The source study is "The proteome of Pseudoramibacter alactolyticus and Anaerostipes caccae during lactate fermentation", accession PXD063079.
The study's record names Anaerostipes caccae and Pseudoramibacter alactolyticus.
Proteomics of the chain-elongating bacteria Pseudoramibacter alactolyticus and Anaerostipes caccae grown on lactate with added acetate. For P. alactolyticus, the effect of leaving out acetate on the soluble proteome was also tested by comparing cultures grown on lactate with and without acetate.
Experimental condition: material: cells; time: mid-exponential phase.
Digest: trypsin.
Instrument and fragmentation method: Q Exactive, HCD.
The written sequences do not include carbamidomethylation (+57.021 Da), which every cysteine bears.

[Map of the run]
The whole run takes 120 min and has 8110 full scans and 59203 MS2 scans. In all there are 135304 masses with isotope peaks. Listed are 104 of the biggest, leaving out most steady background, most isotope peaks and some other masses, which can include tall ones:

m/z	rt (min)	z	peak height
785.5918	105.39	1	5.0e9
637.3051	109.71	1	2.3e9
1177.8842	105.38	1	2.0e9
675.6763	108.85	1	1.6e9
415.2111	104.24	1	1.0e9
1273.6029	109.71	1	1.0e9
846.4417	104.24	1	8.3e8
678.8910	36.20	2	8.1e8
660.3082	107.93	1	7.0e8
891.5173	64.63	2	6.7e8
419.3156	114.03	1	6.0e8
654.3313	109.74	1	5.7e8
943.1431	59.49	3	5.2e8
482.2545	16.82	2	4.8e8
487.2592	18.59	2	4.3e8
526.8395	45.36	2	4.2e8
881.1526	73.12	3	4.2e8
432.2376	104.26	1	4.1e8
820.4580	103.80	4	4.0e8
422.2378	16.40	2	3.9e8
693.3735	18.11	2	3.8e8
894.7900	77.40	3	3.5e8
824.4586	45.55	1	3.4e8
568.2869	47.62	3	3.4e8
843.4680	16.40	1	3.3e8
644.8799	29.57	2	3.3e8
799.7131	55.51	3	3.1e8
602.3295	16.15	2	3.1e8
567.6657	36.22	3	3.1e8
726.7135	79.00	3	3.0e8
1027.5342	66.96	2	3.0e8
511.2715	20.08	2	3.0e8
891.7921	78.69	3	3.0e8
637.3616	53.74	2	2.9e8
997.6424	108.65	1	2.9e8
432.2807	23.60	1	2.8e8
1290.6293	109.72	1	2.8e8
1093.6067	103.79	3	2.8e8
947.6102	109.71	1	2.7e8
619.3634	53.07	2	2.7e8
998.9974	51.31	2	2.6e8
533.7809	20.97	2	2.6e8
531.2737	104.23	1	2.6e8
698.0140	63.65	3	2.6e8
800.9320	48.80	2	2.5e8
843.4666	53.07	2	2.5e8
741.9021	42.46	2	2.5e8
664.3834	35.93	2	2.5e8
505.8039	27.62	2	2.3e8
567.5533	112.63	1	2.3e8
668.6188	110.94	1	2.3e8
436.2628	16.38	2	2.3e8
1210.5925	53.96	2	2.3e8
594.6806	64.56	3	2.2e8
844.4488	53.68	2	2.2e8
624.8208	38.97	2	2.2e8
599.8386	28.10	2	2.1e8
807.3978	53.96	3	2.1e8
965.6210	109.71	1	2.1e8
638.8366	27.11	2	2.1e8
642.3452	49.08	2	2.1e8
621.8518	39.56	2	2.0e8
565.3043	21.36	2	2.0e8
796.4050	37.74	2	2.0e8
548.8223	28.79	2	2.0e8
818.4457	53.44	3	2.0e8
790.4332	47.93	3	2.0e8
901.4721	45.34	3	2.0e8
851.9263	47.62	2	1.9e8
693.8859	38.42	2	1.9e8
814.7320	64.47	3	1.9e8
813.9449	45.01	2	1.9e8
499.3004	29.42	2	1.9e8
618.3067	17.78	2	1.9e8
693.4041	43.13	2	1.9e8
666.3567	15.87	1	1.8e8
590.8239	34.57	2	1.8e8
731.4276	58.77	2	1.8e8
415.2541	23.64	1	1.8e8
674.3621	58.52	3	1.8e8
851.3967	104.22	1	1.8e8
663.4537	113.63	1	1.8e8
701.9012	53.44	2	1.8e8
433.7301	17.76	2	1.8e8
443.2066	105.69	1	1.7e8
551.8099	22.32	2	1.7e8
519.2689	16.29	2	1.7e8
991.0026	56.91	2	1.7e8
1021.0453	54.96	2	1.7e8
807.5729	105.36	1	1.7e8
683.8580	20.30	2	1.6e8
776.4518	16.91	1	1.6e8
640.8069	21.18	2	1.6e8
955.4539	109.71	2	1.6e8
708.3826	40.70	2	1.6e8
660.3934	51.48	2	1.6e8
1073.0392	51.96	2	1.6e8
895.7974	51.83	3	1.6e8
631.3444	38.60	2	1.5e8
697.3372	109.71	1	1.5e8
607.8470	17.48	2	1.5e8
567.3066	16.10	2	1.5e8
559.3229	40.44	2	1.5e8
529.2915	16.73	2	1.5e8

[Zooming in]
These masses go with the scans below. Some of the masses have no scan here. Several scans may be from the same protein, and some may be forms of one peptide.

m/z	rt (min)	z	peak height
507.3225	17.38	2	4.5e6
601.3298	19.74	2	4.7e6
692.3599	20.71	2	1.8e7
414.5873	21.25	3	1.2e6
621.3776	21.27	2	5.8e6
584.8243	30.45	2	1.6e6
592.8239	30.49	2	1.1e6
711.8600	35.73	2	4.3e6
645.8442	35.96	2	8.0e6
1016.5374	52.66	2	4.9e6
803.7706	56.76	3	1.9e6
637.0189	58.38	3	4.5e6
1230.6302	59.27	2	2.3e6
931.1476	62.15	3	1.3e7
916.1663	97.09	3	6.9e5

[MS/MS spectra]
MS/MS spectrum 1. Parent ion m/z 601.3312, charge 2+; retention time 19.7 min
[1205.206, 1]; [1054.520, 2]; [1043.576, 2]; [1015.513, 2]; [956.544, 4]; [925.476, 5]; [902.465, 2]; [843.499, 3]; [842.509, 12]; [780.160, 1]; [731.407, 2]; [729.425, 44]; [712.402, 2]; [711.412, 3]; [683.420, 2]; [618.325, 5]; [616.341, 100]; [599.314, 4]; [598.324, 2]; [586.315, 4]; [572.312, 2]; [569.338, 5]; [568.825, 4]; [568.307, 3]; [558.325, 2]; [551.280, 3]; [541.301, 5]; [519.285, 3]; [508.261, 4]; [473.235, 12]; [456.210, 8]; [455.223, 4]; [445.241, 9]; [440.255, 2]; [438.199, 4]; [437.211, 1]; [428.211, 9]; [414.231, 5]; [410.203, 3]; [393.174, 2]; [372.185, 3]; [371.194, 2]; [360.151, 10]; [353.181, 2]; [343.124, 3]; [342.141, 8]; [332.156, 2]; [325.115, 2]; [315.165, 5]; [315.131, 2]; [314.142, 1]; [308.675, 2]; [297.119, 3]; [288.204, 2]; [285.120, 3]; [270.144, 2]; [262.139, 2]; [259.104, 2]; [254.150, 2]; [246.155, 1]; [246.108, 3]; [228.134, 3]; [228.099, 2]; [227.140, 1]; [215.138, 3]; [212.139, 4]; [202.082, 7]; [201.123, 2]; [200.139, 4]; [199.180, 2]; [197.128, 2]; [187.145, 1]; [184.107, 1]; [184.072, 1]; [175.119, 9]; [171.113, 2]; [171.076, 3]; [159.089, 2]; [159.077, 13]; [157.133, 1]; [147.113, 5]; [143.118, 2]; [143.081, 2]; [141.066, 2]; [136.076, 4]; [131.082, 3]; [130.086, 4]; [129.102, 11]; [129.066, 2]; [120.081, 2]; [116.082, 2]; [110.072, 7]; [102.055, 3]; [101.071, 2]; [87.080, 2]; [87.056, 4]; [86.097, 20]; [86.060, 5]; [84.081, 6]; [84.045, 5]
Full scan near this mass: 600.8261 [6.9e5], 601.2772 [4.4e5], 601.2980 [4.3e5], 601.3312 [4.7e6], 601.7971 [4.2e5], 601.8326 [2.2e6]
Peak identities: 175.119 [y1 +R], 246.155 [y2 +A], 519.285 [y5 +ATT], 616.341 [y6 +P], 308.675 [y6(2+)], 729.425 [y7 +L], 842.509 [y8 +I], 956.544 [y9 +N], 1043.576 [y10 +S], 159.077 [b2 +TG], 246.108 [b3 +S], 360.151 [b4 +N], 473.235 [b5 +I], 586.315 [b6 +L], 598.324 [y6-H2O], 599.314 [y6-NH3], 711.412 [y7-H2O], 712.402 [y7-NH3], 141.066 [b2-H2O], 228.099 [b3-H2O], 342.141 [b4-H2O], 343.124 [b4-NH3], 455.223 [b5-H2O], 456.210 [b5-NH3], 568.307 [b6-H2O], 131.082 [a2], 332.156 [a4], 445.241 [a5], 558.325 [a6], 184.072 [SN-H2O internal], 200.139 [NI-CO internal], 202.082 [SN internal], 228.134 [NI internal], 259.104 [GSN internal], 270.144 [PAT internal], 315.165 [SNI internal], 371.194 [PATT internal], 372.185 [GSNI internal], 86.097 [Imm-L/I], 87.056 [Imm-N]
Sequence: TGSNILPATTAR
Estimated probability: 0.99
Protein: 4-hydroxy-tetrahydrodipicolinate synthase (dapA, E6MK28)

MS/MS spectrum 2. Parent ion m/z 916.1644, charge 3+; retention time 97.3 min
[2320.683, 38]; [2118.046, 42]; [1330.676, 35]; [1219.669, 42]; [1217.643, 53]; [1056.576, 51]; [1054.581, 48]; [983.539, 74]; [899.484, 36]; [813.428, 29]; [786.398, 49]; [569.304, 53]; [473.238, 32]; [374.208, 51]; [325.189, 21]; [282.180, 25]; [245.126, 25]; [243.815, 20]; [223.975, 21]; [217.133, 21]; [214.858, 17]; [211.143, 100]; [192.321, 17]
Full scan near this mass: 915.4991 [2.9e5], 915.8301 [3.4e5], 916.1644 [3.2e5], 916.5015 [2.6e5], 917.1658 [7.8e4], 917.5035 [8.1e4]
Peak identities: 569.304 [y5], 813.428 [y7 +ML], 983.539 [y9 +GI], 1054.581 [y10 +A], 1217.643 [y11 +Y], 282.180 [IAP internal], 374.208 [PLY internal], 473.238 [PFID internal]
Sequence: AIAPLYPFIDAELLYAGIMLHDLGK with an M+2 precursor
Estimated probability: 0.60
Protein: HD domain protein (HMP0721_1774, E6MID9), if the peptide is right

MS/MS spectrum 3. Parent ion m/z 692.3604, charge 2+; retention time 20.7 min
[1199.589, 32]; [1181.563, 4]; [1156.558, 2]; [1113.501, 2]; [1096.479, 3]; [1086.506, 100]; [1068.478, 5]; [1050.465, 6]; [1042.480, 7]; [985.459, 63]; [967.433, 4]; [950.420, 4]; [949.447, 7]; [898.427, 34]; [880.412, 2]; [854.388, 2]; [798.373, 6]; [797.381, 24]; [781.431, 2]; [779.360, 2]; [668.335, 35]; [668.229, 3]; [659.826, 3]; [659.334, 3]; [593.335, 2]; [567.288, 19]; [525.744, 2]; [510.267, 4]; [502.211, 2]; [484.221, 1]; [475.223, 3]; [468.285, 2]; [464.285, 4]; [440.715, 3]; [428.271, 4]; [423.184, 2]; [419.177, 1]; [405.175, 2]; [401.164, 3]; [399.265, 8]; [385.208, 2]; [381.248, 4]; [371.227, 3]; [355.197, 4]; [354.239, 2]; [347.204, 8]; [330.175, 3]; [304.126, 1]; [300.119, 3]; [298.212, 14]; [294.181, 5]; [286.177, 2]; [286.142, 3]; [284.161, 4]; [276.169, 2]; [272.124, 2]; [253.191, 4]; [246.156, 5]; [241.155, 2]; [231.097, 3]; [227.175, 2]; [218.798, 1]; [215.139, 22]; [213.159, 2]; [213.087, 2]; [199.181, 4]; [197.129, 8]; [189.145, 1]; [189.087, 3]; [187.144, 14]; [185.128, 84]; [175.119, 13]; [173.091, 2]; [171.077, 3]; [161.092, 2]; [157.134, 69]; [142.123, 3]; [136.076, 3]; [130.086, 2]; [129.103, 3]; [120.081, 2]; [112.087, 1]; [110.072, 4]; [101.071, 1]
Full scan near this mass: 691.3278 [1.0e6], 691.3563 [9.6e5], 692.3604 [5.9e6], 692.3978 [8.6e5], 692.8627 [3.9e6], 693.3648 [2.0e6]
Peak identities: no assignments
Sequence: no peptide assigned

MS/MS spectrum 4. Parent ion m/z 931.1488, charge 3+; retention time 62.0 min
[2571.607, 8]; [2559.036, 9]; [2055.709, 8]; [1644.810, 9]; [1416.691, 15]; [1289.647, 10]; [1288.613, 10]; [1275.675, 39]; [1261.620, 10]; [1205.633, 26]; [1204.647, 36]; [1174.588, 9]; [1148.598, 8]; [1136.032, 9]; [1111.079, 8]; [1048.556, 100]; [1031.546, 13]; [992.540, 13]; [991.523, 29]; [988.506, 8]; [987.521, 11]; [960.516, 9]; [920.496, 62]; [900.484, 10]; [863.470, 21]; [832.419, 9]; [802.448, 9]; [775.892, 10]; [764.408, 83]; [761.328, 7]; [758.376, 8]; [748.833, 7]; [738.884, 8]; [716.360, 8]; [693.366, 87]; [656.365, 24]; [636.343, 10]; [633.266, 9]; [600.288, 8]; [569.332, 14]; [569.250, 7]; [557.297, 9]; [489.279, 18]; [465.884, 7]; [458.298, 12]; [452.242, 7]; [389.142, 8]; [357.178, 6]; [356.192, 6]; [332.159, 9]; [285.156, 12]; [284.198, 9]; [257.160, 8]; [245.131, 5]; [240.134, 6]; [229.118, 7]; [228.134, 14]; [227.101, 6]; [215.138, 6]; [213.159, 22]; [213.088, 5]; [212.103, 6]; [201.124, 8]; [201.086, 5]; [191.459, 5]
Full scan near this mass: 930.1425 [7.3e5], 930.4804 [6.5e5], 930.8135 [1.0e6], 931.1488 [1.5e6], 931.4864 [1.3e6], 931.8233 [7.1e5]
Peak identities: no assignments
Sequence: unknown

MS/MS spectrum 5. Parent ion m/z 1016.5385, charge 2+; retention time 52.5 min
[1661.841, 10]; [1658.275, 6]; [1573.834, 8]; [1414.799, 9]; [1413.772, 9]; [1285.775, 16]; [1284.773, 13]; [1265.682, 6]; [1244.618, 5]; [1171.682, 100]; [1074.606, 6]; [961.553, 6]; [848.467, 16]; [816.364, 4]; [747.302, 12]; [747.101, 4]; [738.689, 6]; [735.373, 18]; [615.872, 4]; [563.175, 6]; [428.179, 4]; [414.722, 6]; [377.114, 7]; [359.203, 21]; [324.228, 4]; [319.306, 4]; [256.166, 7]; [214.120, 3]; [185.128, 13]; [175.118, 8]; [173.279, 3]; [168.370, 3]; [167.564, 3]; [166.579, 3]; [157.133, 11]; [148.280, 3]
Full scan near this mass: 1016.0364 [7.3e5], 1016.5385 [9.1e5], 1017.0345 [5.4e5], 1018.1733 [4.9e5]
Peak identities: 175.118 [y1 +R], 359.203 [y3 +PS], 735.373 [y6 +YNV], 848.467 [y7 +I], 961.553 [y8 +I], 1171.682 [y10 +PL], 1284.773 [y11 +L], 1573.834 [y13 +CE], 185.128 [b2 +AI], 256.166 [b3 +A], 747.302 [b7], 157.133 [a2], 214.120 [NV internal], 324.228 [LPL internal], 377.114 [SCE internal], 1285.775 [y11 13C]
Sequence: AIADSCELPLIIYNVPSR with an M+1 precursor
Estimated probability: 0.99
Protein: 4-hydroxy-tetrahydrodipicolinate synthase (dapA, E6MK28)

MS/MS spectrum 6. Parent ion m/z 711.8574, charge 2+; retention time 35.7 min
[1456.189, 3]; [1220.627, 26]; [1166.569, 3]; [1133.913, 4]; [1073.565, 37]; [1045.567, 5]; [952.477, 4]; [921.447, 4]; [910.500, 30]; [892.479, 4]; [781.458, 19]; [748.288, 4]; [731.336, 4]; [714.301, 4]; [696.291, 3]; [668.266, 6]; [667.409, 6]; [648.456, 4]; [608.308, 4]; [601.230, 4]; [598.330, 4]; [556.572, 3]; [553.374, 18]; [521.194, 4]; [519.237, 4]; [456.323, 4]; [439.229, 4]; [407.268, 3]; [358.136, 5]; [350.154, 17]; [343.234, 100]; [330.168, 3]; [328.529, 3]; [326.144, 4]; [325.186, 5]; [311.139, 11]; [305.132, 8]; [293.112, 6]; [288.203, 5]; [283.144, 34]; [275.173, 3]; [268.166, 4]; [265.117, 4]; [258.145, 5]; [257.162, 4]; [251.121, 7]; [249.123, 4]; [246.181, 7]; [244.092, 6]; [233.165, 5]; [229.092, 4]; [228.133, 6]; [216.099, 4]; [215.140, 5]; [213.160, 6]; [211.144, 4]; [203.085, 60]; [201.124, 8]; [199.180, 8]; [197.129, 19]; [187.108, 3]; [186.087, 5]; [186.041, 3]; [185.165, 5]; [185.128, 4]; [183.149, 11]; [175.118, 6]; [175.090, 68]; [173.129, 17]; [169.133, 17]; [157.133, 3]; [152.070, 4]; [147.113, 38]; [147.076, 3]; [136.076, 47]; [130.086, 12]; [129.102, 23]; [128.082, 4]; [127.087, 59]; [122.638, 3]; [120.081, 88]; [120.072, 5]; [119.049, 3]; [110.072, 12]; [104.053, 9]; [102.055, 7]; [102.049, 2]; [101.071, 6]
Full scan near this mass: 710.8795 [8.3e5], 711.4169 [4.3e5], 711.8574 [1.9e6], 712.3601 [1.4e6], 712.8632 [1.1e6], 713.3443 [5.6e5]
Peak identities: 147.113 [y1 +K], 246.181 [y2 +V], 343.234 [y3 +P], 456.323 [y4 +I], 553.374 [y5 +P], 667.409 [y6 +N], 781.458 [y7 +N], 910.500 [y8 +E], 1073.565 [y9 +Y], 1220.627 [y10 +F], 203.085 [b2 +AM], 350.154 [b3 +F], 129.102 [y1-H2O], 130.086 [y1-NH3], 175.090 [a2], 169.133 [PV-CO internal], 183.149 [PI-CO internal], 197.129 [PV internal], 211.144 [PI internal], 216.099 [EN-CO internal], 229.092 [NN internal], 244.092 [EN internal], 265.117 [YE-CO internal], 283.144 [FY-CO internal], 293.112 [YE internal], 311.139 [FY internal], 325.186 [NPI internal], 326.144 [NNP internal], 358.136 [ENN internal], 407.268 [PIPV internal], 439.229 [NNPI internal], 102.055 [Imm-E], 104.053 [Imm-M], 120.081 [Imm-F], 136.076 [Imm-Y]
Sequence: AMFYENNPIPVK
Estimated probability: 0.99
Protein: 4-hydroxy-tetrahydrodipicolinate synthase (dapA, E6MK28)

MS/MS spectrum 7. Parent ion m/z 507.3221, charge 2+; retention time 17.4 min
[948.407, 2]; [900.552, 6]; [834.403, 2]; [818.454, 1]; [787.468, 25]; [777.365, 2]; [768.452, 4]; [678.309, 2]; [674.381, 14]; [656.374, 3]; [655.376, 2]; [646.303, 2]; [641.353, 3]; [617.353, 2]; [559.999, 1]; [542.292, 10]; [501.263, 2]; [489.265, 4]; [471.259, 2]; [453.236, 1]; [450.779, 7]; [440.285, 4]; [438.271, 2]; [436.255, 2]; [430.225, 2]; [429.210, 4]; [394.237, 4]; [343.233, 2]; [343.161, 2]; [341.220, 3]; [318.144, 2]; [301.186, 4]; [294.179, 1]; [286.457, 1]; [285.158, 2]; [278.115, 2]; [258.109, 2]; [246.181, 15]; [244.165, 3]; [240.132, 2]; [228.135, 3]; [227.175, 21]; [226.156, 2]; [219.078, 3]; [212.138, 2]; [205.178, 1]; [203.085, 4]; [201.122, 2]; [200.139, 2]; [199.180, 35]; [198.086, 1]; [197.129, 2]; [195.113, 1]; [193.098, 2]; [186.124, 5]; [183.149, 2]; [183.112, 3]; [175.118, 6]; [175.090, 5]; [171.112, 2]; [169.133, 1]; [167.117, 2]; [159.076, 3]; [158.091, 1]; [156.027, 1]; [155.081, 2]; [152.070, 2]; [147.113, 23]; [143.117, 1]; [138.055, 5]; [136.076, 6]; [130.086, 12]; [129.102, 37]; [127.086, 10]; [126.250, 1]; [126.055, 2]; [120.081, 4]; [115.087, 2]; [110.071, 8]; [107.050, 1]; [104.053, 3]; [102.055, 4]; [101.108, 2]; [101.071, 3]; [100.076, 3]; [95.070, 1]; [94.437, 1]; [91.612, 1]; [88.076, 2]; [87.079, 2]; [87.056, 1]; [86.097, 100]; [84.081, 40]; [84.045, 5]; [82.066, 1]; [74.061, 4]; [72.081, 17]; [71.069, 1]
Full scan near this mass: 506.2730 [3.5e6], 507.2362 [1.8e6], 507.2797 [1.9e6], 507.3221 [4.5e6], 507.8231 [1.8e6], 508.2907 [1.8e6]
Peak identities: 147.113 [y1 +K], 246.181 [y2 +V], 489.265 [y4 +EN], 787.468 [y6 +K(+42.01)K], 394.237 [y6(2+)], 900.552 [y7 +L], 450.779 [y7(2+)], 227.175 [b2 +IL], 129.102 [y1-H2O], 130.086 [y1-NH3], 471.259 [y4-H2O], 199.180 [a2], 343.161 [ENV internal], 542.292 [K(+42.01)KEN internal], 72.081 [Imm-V], 84.045 [Imm-E-H2O], 84.081 [Imm-K-NH3], 86.097 [Imm-L/I], 87.056 [Imm-N], 101.108 [Imm-K], 102.055 [Imm-E], 143.117 [Imm-K(ac)]
Sequence: ILK(+42.01)KENVK
Estimated probability: 0.65
Not ruled out: ILKK(+42.01)ENVK, 0.15
Localization is not certain.
Protein: Polysaccharide deacetylase, PdaB family (ANACAC_03560, B0MIV5, Anaerostipes caccae), if the peptide is right

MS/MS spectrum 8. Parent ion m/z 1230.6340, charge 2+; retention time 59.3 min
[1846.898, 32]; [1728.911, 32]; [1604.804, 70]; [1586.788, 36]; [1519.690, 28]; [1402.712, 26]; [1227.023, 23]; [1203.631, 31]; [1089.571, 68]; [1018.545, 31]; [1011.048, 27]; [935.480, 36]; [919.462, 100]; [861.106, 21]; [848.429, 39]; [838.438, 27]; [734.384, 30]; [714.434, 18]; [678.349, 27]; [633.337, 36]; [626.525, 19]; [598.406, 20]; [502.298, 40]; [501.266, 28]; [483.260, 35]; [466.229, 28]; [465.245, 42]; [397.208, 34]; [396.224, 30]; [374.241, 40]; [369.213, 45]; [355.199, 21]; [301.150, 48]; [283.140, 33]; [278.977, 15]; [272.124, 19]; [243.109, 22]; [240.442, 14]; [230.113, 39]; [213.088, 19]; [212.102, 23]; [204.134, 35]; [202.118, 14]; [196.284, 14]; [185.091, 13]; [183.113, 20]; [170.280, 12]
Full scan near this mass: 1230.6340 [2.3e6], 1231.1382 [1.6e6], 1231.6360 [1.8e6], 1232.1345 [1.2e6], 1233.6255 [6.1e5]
Peak identities: no assignments
Sequence: no confident match

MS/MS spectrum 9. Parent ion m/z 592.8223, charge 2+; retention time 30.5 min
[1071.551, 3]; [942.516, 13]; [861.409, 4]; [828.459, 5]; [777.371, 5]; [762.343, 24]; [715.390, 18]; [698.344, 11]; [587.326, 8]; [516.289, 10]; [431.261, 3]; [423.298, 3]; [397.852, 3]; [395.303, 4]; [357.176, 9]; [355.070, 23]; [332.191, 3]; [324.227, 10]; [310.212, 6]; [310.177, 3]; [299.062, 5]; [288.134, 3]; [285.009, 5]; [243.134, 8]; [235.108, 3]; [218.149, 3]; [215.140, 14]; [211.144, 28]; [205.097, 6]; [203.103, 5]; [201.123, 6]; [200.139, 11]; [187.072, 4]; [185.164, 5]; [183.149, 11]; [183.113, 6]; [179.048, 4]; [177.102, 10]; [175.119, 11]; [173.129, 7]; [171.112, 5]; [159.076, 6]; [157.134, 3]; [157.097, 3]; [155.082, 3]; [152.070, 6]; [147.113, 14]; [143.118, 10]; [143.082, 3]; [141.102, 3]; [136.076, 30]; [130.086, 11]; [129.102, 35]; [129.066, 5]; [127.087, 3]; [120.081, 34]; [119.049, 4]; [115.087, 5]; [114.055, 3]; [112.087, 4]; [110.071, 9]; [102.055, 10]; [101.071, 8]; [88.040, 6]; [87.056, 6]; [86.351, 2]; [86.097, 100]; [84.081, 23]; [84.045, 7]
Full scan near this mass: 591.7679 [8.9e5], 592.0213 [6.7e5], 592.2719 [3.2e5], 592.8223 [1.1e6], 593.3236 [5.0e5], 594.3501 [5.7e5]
Peak identities: 147.113 [y1 +K], 332.191 [y3 +AN], 762.343 [y7], 861.409 [y8 +V], 1071.551 [y10 +PL], 211.144 [b2 +LP], 324.227 [b3 +L], 423.298 [b4 +V], 129.102 [y1-H2O], 130.086 [y1-NH3], 698.344 [y7-CH4SO], 183.149 [a2], 395.303 [a4], 310.212 [PLV internal], 84.045 [Imm-E-H2O], 84.081 [Imm-K-NH3], 86.097 [Imm-L/I], 87.056 [Imm-N], 102.055 [Imm-E]
Sequence: LPLVPM(+15.99)GEANK
Estimated probability: 0.98
Protein: 4-hydroxy-tetrahydrodipicolinate synthase (dapA, E6MK28)

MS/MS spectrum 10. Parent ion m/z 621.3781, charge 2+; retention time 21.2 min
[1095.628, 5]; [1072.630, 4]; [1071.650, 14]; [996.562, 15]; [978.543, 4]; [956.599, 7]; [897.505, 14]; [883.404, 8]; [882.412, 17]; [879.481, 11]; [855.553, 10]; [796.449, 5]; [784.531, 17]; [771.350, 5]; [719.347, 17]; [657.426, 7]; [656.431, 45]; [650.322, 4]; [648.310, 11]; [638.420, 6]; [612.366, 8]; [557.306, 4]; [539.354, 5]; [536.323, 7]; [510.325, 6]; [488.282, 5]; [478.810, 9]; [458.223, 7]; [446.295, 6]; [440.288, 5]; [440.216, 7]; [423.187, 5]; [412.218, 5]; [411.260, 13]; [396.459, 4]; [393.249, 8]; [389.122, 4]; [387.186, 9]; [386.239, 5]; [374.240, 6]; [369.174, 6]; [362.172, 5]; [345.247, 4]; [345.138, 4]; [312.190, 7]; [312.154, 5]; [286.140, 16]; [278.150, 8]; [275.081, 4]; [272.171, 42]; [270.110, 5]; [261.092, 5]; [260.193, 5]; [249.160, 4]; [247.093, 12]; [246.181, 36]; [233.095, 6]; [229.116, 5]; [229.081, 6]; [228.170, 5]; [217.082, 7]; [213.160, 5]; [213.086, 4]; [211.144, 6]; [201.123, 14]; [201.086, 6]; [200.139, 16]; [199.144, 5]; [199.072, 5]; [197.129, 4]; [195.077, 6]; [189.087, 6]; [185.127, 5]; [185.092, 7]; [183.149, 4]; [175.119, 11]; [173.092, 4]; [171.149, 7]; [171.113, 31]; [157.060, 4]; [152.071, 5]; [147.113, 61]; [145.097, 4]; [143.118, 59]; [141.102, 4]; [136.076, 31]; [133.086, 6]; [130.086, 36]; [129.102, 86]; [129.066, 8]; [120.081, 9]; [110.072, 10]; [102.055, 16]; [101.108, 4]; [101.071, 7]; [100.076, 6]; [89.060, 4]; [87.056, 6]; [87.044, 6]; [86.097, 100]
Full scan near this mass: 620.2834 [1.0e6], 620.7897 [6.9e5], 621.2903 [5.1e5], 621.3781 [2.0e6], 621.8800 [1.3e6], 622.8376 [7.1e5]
Peak identities: 147.113 [y1 +K], 246.181 [y2 +V], 345.247 [y3 +V], 446.295 [y4 +T], 656.431 [y6 +PL], 784.531 [y7 +K], 855.553 [y8 +A], 956.599 [y9 +T], 478.810 [y9(2+)], 1071.650 [y10 +D], 536.323 [y10(2+)], 171.113 [b2 +GL], 286.140 [b3 +D], 387.186 [b4 +T], 458.223 [b5 +A], 796.449 [b8 +KPL], 897.505 [b9 +T], 996.562 [b10 +V], 1095.628 [b11 +V], 129.102 [y1-H2O], 130.086 [y1-NH3], 228.170 [y2-H2O], 638.420 [y6-H2O], 369.174 [b4-H2O], 440.216 [b5-H2O], 879.481 [b9-H2O], 978.543 [b10-H2O], 143.118 [a2], 612.366 [prec-H2O(2+)], 145.097 [TA-CO internal], 171.149 [VV-CO internal], 173.092 [TA internal], 183.149 [PL-CO internal], 189.087 [DT-CO internal], 199.072 [DT-H2O internal], 199.144 [VV internal], 200.139 [AK internal], 201.123 [TV internal], 211.144 [PL internal], 217.082 [DT internal], 229.116 [LD internal], 312.190 [PLT internal], 411.260 [PLTV internal], 440.288 [KPLT internal], 510.325 [PLTVV internal], 86.097 [Imm-L/I], 101.108 [Imm-K]
Sequence: GLDTAKPLTVVK
Estimated probability: 0.99
Protein: Ion-translocating oxidoreductase complex subunit G (rnfG, E6MFT0)

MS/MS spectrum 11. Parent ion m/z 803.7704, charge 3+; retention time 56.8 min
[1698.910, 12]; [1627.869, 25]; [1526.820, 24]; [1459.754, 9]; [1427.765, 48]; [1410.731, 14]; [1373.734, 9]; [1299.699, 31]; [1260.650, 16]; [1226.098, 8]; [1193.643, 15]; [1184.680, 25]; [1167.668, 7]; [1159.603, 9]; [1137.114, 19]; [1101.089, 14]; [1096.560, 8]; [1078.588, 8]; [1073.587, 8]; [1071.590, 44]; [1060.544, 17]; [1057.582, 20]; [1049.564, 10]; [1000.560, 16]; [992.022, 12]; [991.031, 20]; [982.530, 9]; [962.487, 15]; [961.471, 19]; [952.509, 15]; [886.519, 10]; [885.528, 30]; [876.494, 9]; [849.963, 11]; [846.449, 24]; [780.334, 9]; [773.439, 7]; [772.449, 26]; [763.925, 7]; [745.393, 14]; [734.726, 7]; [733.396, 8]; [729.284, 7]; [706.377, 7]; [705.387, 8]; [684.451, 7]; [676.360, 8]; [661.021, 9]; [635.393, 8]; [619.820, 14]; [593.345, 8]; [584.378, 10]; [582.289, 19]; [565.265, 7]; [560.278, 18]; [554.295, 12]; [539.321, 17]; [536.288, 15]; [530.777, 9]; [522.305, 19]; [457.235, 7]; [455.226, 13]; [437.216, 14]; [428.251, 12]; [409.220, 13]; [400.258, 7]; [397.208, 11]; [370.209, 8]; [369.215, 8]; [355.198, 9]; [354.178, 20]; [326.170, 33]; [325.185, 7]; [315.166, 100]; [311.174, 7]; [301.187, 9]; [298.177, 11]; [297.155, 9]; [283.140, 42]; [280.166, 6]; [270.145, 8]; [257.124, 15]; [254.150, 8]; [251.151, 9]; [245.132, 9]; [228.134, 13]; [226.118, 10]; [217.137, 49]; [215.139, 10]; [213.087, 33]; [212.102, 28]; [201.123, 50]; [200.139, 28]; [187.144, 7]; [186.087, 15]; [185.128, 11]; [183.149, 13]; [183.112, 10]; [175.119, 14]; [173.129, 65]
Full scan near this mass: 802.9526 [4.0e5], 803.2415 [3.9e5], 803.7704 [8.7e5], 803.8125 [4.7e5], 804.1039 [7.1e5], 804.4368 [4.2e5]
Peak identities: 175.119 [y1 +R], 409.220 [y3 +AY], 522.305 [y4 +L], 635.393 [y5 +L], 772.449 [y6 +H], 885.528 [y7 +I], 1000.560 [y8 +D], 1071.590 [y9 +A], 1184.680 [y10 +I], 1299.699 [y11 +D], 1427.765 [y12 +Q], 1526.820 [y13 +V], 763.925 [y13(2+)], 1627.869 [y14 +T], 1698.910 [y15 +A], 849.963 [y15(2+)], 991.031 [y18(2+) +PNA], 201.123 [b2 +TV], 315.166 [b3 +N], 428.251 [b4 +L], 1167.668 [y10-NH3], 1410.731 [y12-NH3], 705.387 [y12-H2O(2+)], 183.112 [b2-H2O], 297.155 [b3-H2O], 992.022 [b19-NH3(2+)], 173.129 [a2], 400.258 [a4], 185.128 [IA internal], 186.087 [NA internal], 200.139 [NL-CO internal], 212.102 [PN internal], 228.134 [NL internal], 251.151 [IH internal], 257.124 [NAA internal], 283.140 [PNA internal], 325.185 [NLP internal], 354.178 [PNAA internal], 437.216 [ADIH internal], 455.226 [PNAAT internal], 554.295 [PNAATV internal]
Sequence: TVNLPNAATVQDIADIHLLAYR with an M+1 precursor
Estimated probability: 0.99
Protein: Vitamin B12-dependent ribonucleotide reductase (HMP0721_0651, E6MF68)

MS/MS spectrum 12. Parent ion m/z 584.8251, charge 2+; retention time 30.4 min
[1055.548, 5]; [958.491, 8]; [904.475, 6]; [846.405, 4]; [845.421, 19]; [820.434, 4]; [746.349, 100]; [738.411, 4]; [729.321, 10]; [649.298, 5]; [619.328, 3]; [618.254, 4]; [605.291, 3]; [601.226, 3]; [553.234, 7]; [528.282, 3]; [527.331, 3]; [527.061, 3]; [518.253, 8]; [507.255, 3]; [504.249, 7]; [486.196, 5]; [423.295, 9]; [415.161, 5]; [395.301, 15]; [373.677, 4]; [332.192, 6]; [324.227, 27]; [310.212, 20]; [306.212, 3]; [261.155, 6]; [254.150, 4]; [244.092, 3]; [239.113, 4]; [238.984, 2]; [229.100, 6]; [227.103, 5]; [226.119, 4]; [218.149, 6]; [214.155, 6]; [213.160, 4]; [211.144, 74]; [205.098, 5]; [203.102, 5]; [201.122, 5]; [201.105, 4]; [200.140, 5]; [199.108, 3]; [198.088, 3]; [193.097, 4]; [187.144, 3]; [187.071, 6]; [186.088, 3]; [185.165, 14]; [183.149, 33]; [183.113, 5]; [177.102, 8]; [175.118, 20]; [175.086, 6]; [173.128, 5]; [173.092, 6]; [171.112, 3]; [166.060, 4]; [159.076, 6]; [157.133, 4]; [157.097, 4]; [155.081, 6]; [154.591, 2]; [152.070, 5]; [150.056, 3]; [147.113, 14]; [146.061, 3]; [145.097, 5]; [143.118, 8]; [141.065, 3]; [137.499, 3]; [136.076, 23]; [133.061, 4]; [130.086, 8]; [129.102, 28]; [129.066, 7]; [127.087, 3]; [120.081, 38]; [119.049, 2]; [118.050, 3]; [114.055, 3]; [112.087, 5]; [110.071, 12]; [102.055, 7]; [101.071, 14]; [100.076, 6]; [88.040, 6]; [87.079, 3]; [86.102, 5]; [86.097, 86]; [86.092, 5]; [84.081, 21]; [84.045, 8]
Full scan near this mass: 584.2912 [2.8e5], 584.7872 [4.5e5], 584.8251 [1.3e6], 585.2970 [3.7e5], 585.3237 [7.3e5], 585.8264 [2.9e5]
Relative to scan 9, this peptide measures about 15.99 Da lighter. Recurring here: scan 9's b2, b3, b4, y1 and y3. Shifted by that mass: scan 9's y7 to 746.349, y8 to 845.421, y10 to 1055.548.
Peak identities: 147.113 [y1 +K], 261.155 [y2 +N], 332.192 [y3 +A], 518.253 [y5 +GE], 649.298 [y6 +M], 746.349 [y7 +P], 373.677 [y7(2+)], 845.421 [y8 +V], 958.491 [y9 +L], 1055.548 [y10 +P], 528.282 [y10(2+)], 211.144 [b2 +LP], 324.227 [b3 +L], 423.295 [b4 +V], 129.102 [y1-H2O], 130.086 [y1-NH3], 729.321 [y7-NH3], 306.212 [b3-H2O], 183.149 [a2], 395.301 [a4], 159.076 [GE-CO internal], 185.165 [LV-CO internal], 186.088 [AN internal], 187.071 [GE internal], 201.105 [PM-CO internal], 213.160 [LV internal], 229.100 [PM internal], 310.212 [PLV internal], 415.161 [PMGE internal], 84.045 [Imm-E-H2O], 84.081 [Imm-K-NH3], 86.097 [Imm-L/I], 102.055 [Imm-E]
Sequence: LPLVPMGEANK
Estimated probability: 0.99
Protein: 4-hydroxy-tetrahydrodipicolinate synthase (dapA, E6MK28)

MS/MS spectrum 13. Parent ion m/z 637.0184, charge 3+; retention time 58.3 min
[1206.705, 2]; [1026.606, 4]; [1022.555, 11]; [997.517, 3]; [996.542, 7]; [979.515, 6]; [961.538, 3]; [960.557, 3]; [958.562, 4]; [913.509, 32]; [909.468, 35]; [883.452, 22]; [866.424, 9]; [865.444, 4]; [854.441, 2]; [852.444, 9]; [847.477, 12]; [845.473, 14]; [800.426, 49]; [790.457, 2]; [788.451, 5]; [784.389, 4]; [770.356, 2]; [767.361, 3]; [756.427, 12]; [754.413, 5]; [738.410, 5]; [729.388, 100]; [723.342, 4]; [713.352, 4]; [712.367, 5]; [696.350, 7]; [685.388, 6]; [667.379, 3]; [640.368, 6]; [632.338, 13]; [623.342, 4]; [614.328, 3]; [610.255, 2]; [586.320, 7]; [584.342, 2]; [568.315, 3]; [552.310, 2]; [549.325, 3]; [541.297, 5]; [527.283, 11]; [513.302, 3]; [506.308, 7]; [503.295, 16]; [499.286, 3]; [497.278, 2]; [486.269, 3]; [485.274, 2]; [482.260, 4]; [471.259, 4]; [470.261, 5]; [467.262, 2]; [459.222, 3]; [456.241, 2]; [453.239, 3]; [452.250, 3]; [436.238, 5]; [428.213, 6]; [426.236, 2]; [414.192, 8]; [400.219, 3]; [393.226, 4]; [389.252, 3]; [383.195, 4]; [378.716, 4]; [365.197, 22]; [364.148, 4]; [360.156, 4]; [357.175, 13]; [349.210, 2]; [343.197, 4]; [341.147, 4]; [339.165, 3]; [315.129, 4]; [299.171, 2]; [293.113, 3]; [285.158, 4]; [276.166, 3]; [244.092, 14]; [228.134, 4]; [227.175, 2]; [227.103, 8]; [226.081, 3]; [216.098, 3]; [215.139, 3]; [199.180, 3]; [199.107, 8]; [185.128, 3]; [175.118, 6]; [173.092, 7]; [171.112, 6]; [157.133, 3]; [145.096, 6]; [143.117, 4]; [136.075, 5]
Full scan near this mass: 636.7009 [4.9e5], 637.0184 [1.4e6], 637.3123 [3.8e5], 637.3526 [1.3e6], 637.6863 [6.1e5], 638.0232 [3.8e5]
Peak identities: 175.118 [y1 +R], 913.509 [y8], 1026.606 [y9 +L], 228.134 [b2 +VQ], 357.175 [b3 +E], 470.261 [b4 +L], 713.352 [b6 +QD], 883.452 [b7 +K(+42.01)], 996.542 [b8 +L], 400.219 [y3-NH3], 339.165 [b3-H2O], 452.250 [b4-H2O], 453.239 [b4-NH3], 865.444 [b7-H2O], 866.424 [b7-NH3], 979.515 [b8-NH3], 143.117 [Imm-K(ac)]
Sequence: VQELQDK(+42.01)LSPLAQELR
Estimated probability: 0.80
Protein: Apolipoprotein A-I (APOA1, P15497, Bos taurus), a common contaminant, if the peptide is right

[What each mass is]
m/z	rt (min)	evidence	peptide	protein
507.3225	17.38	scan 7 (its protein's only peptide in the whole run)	ILK(+42.01)KENVK (uncertain)	Polysaccharide deacetylase, PdaB family (B0MIV5), if the peptide is right (rests on one peptide)
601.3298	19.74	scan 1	TGSNILPATTAR	dapA
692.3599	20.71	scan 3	unlabelled	-
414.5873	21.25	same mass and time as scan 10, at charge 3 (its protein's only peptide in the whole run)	GLDTAKPLTVVK	rnfG (rests on one peptide)
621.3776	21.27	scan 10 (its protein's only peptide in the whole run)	GLDTAKPLTVVK	rnfG (rests on one peptide)
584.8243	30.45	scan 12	LPLVPMGEANK	dapA
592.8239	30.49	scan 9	LPLVPM(+15.99)GEANK	dapA
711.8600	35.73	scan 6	AMFYENNPIPVK	dapA
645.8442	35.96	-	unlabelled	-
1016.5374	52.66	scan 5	AIADSCELPLIIYNVPSR with an M+1 precursor	dapA
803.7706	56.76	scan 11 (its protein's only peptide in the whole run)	TVNLPNAATVQDIADIHLLAYR with an M+1 precursor	Vitamin B12-dependent ribonucleotide reductase (E6MF68) (rests on one peptide)
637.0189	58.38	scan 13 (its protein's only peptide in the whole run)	VQELQDK(+42.01)LSPLAQELR (uncertain)	APOA1 of Bos taurus, a contaminant, if the peptide is right (rests on one peptide)
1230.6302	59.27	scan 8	unlabelled	-
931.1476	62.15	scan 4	unlabelled	-
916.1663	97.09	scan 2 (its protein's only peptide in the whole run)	AIAPLYPFIDAELLYAGIMLHDLGK with an M+2 precursor (uncertain)	HD domain protein (E6MID9), if the peptide is right (rests on one peptide)

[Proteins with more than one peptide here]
- Scans 1, 5, 6, 9 and 12: 4 peptides of 4-hydroxy-tetrahydrodipicolinate synthase (dapA, E6MK28). These scans cover residues 124-153, 246-257 and 272-282 of its 296 residues.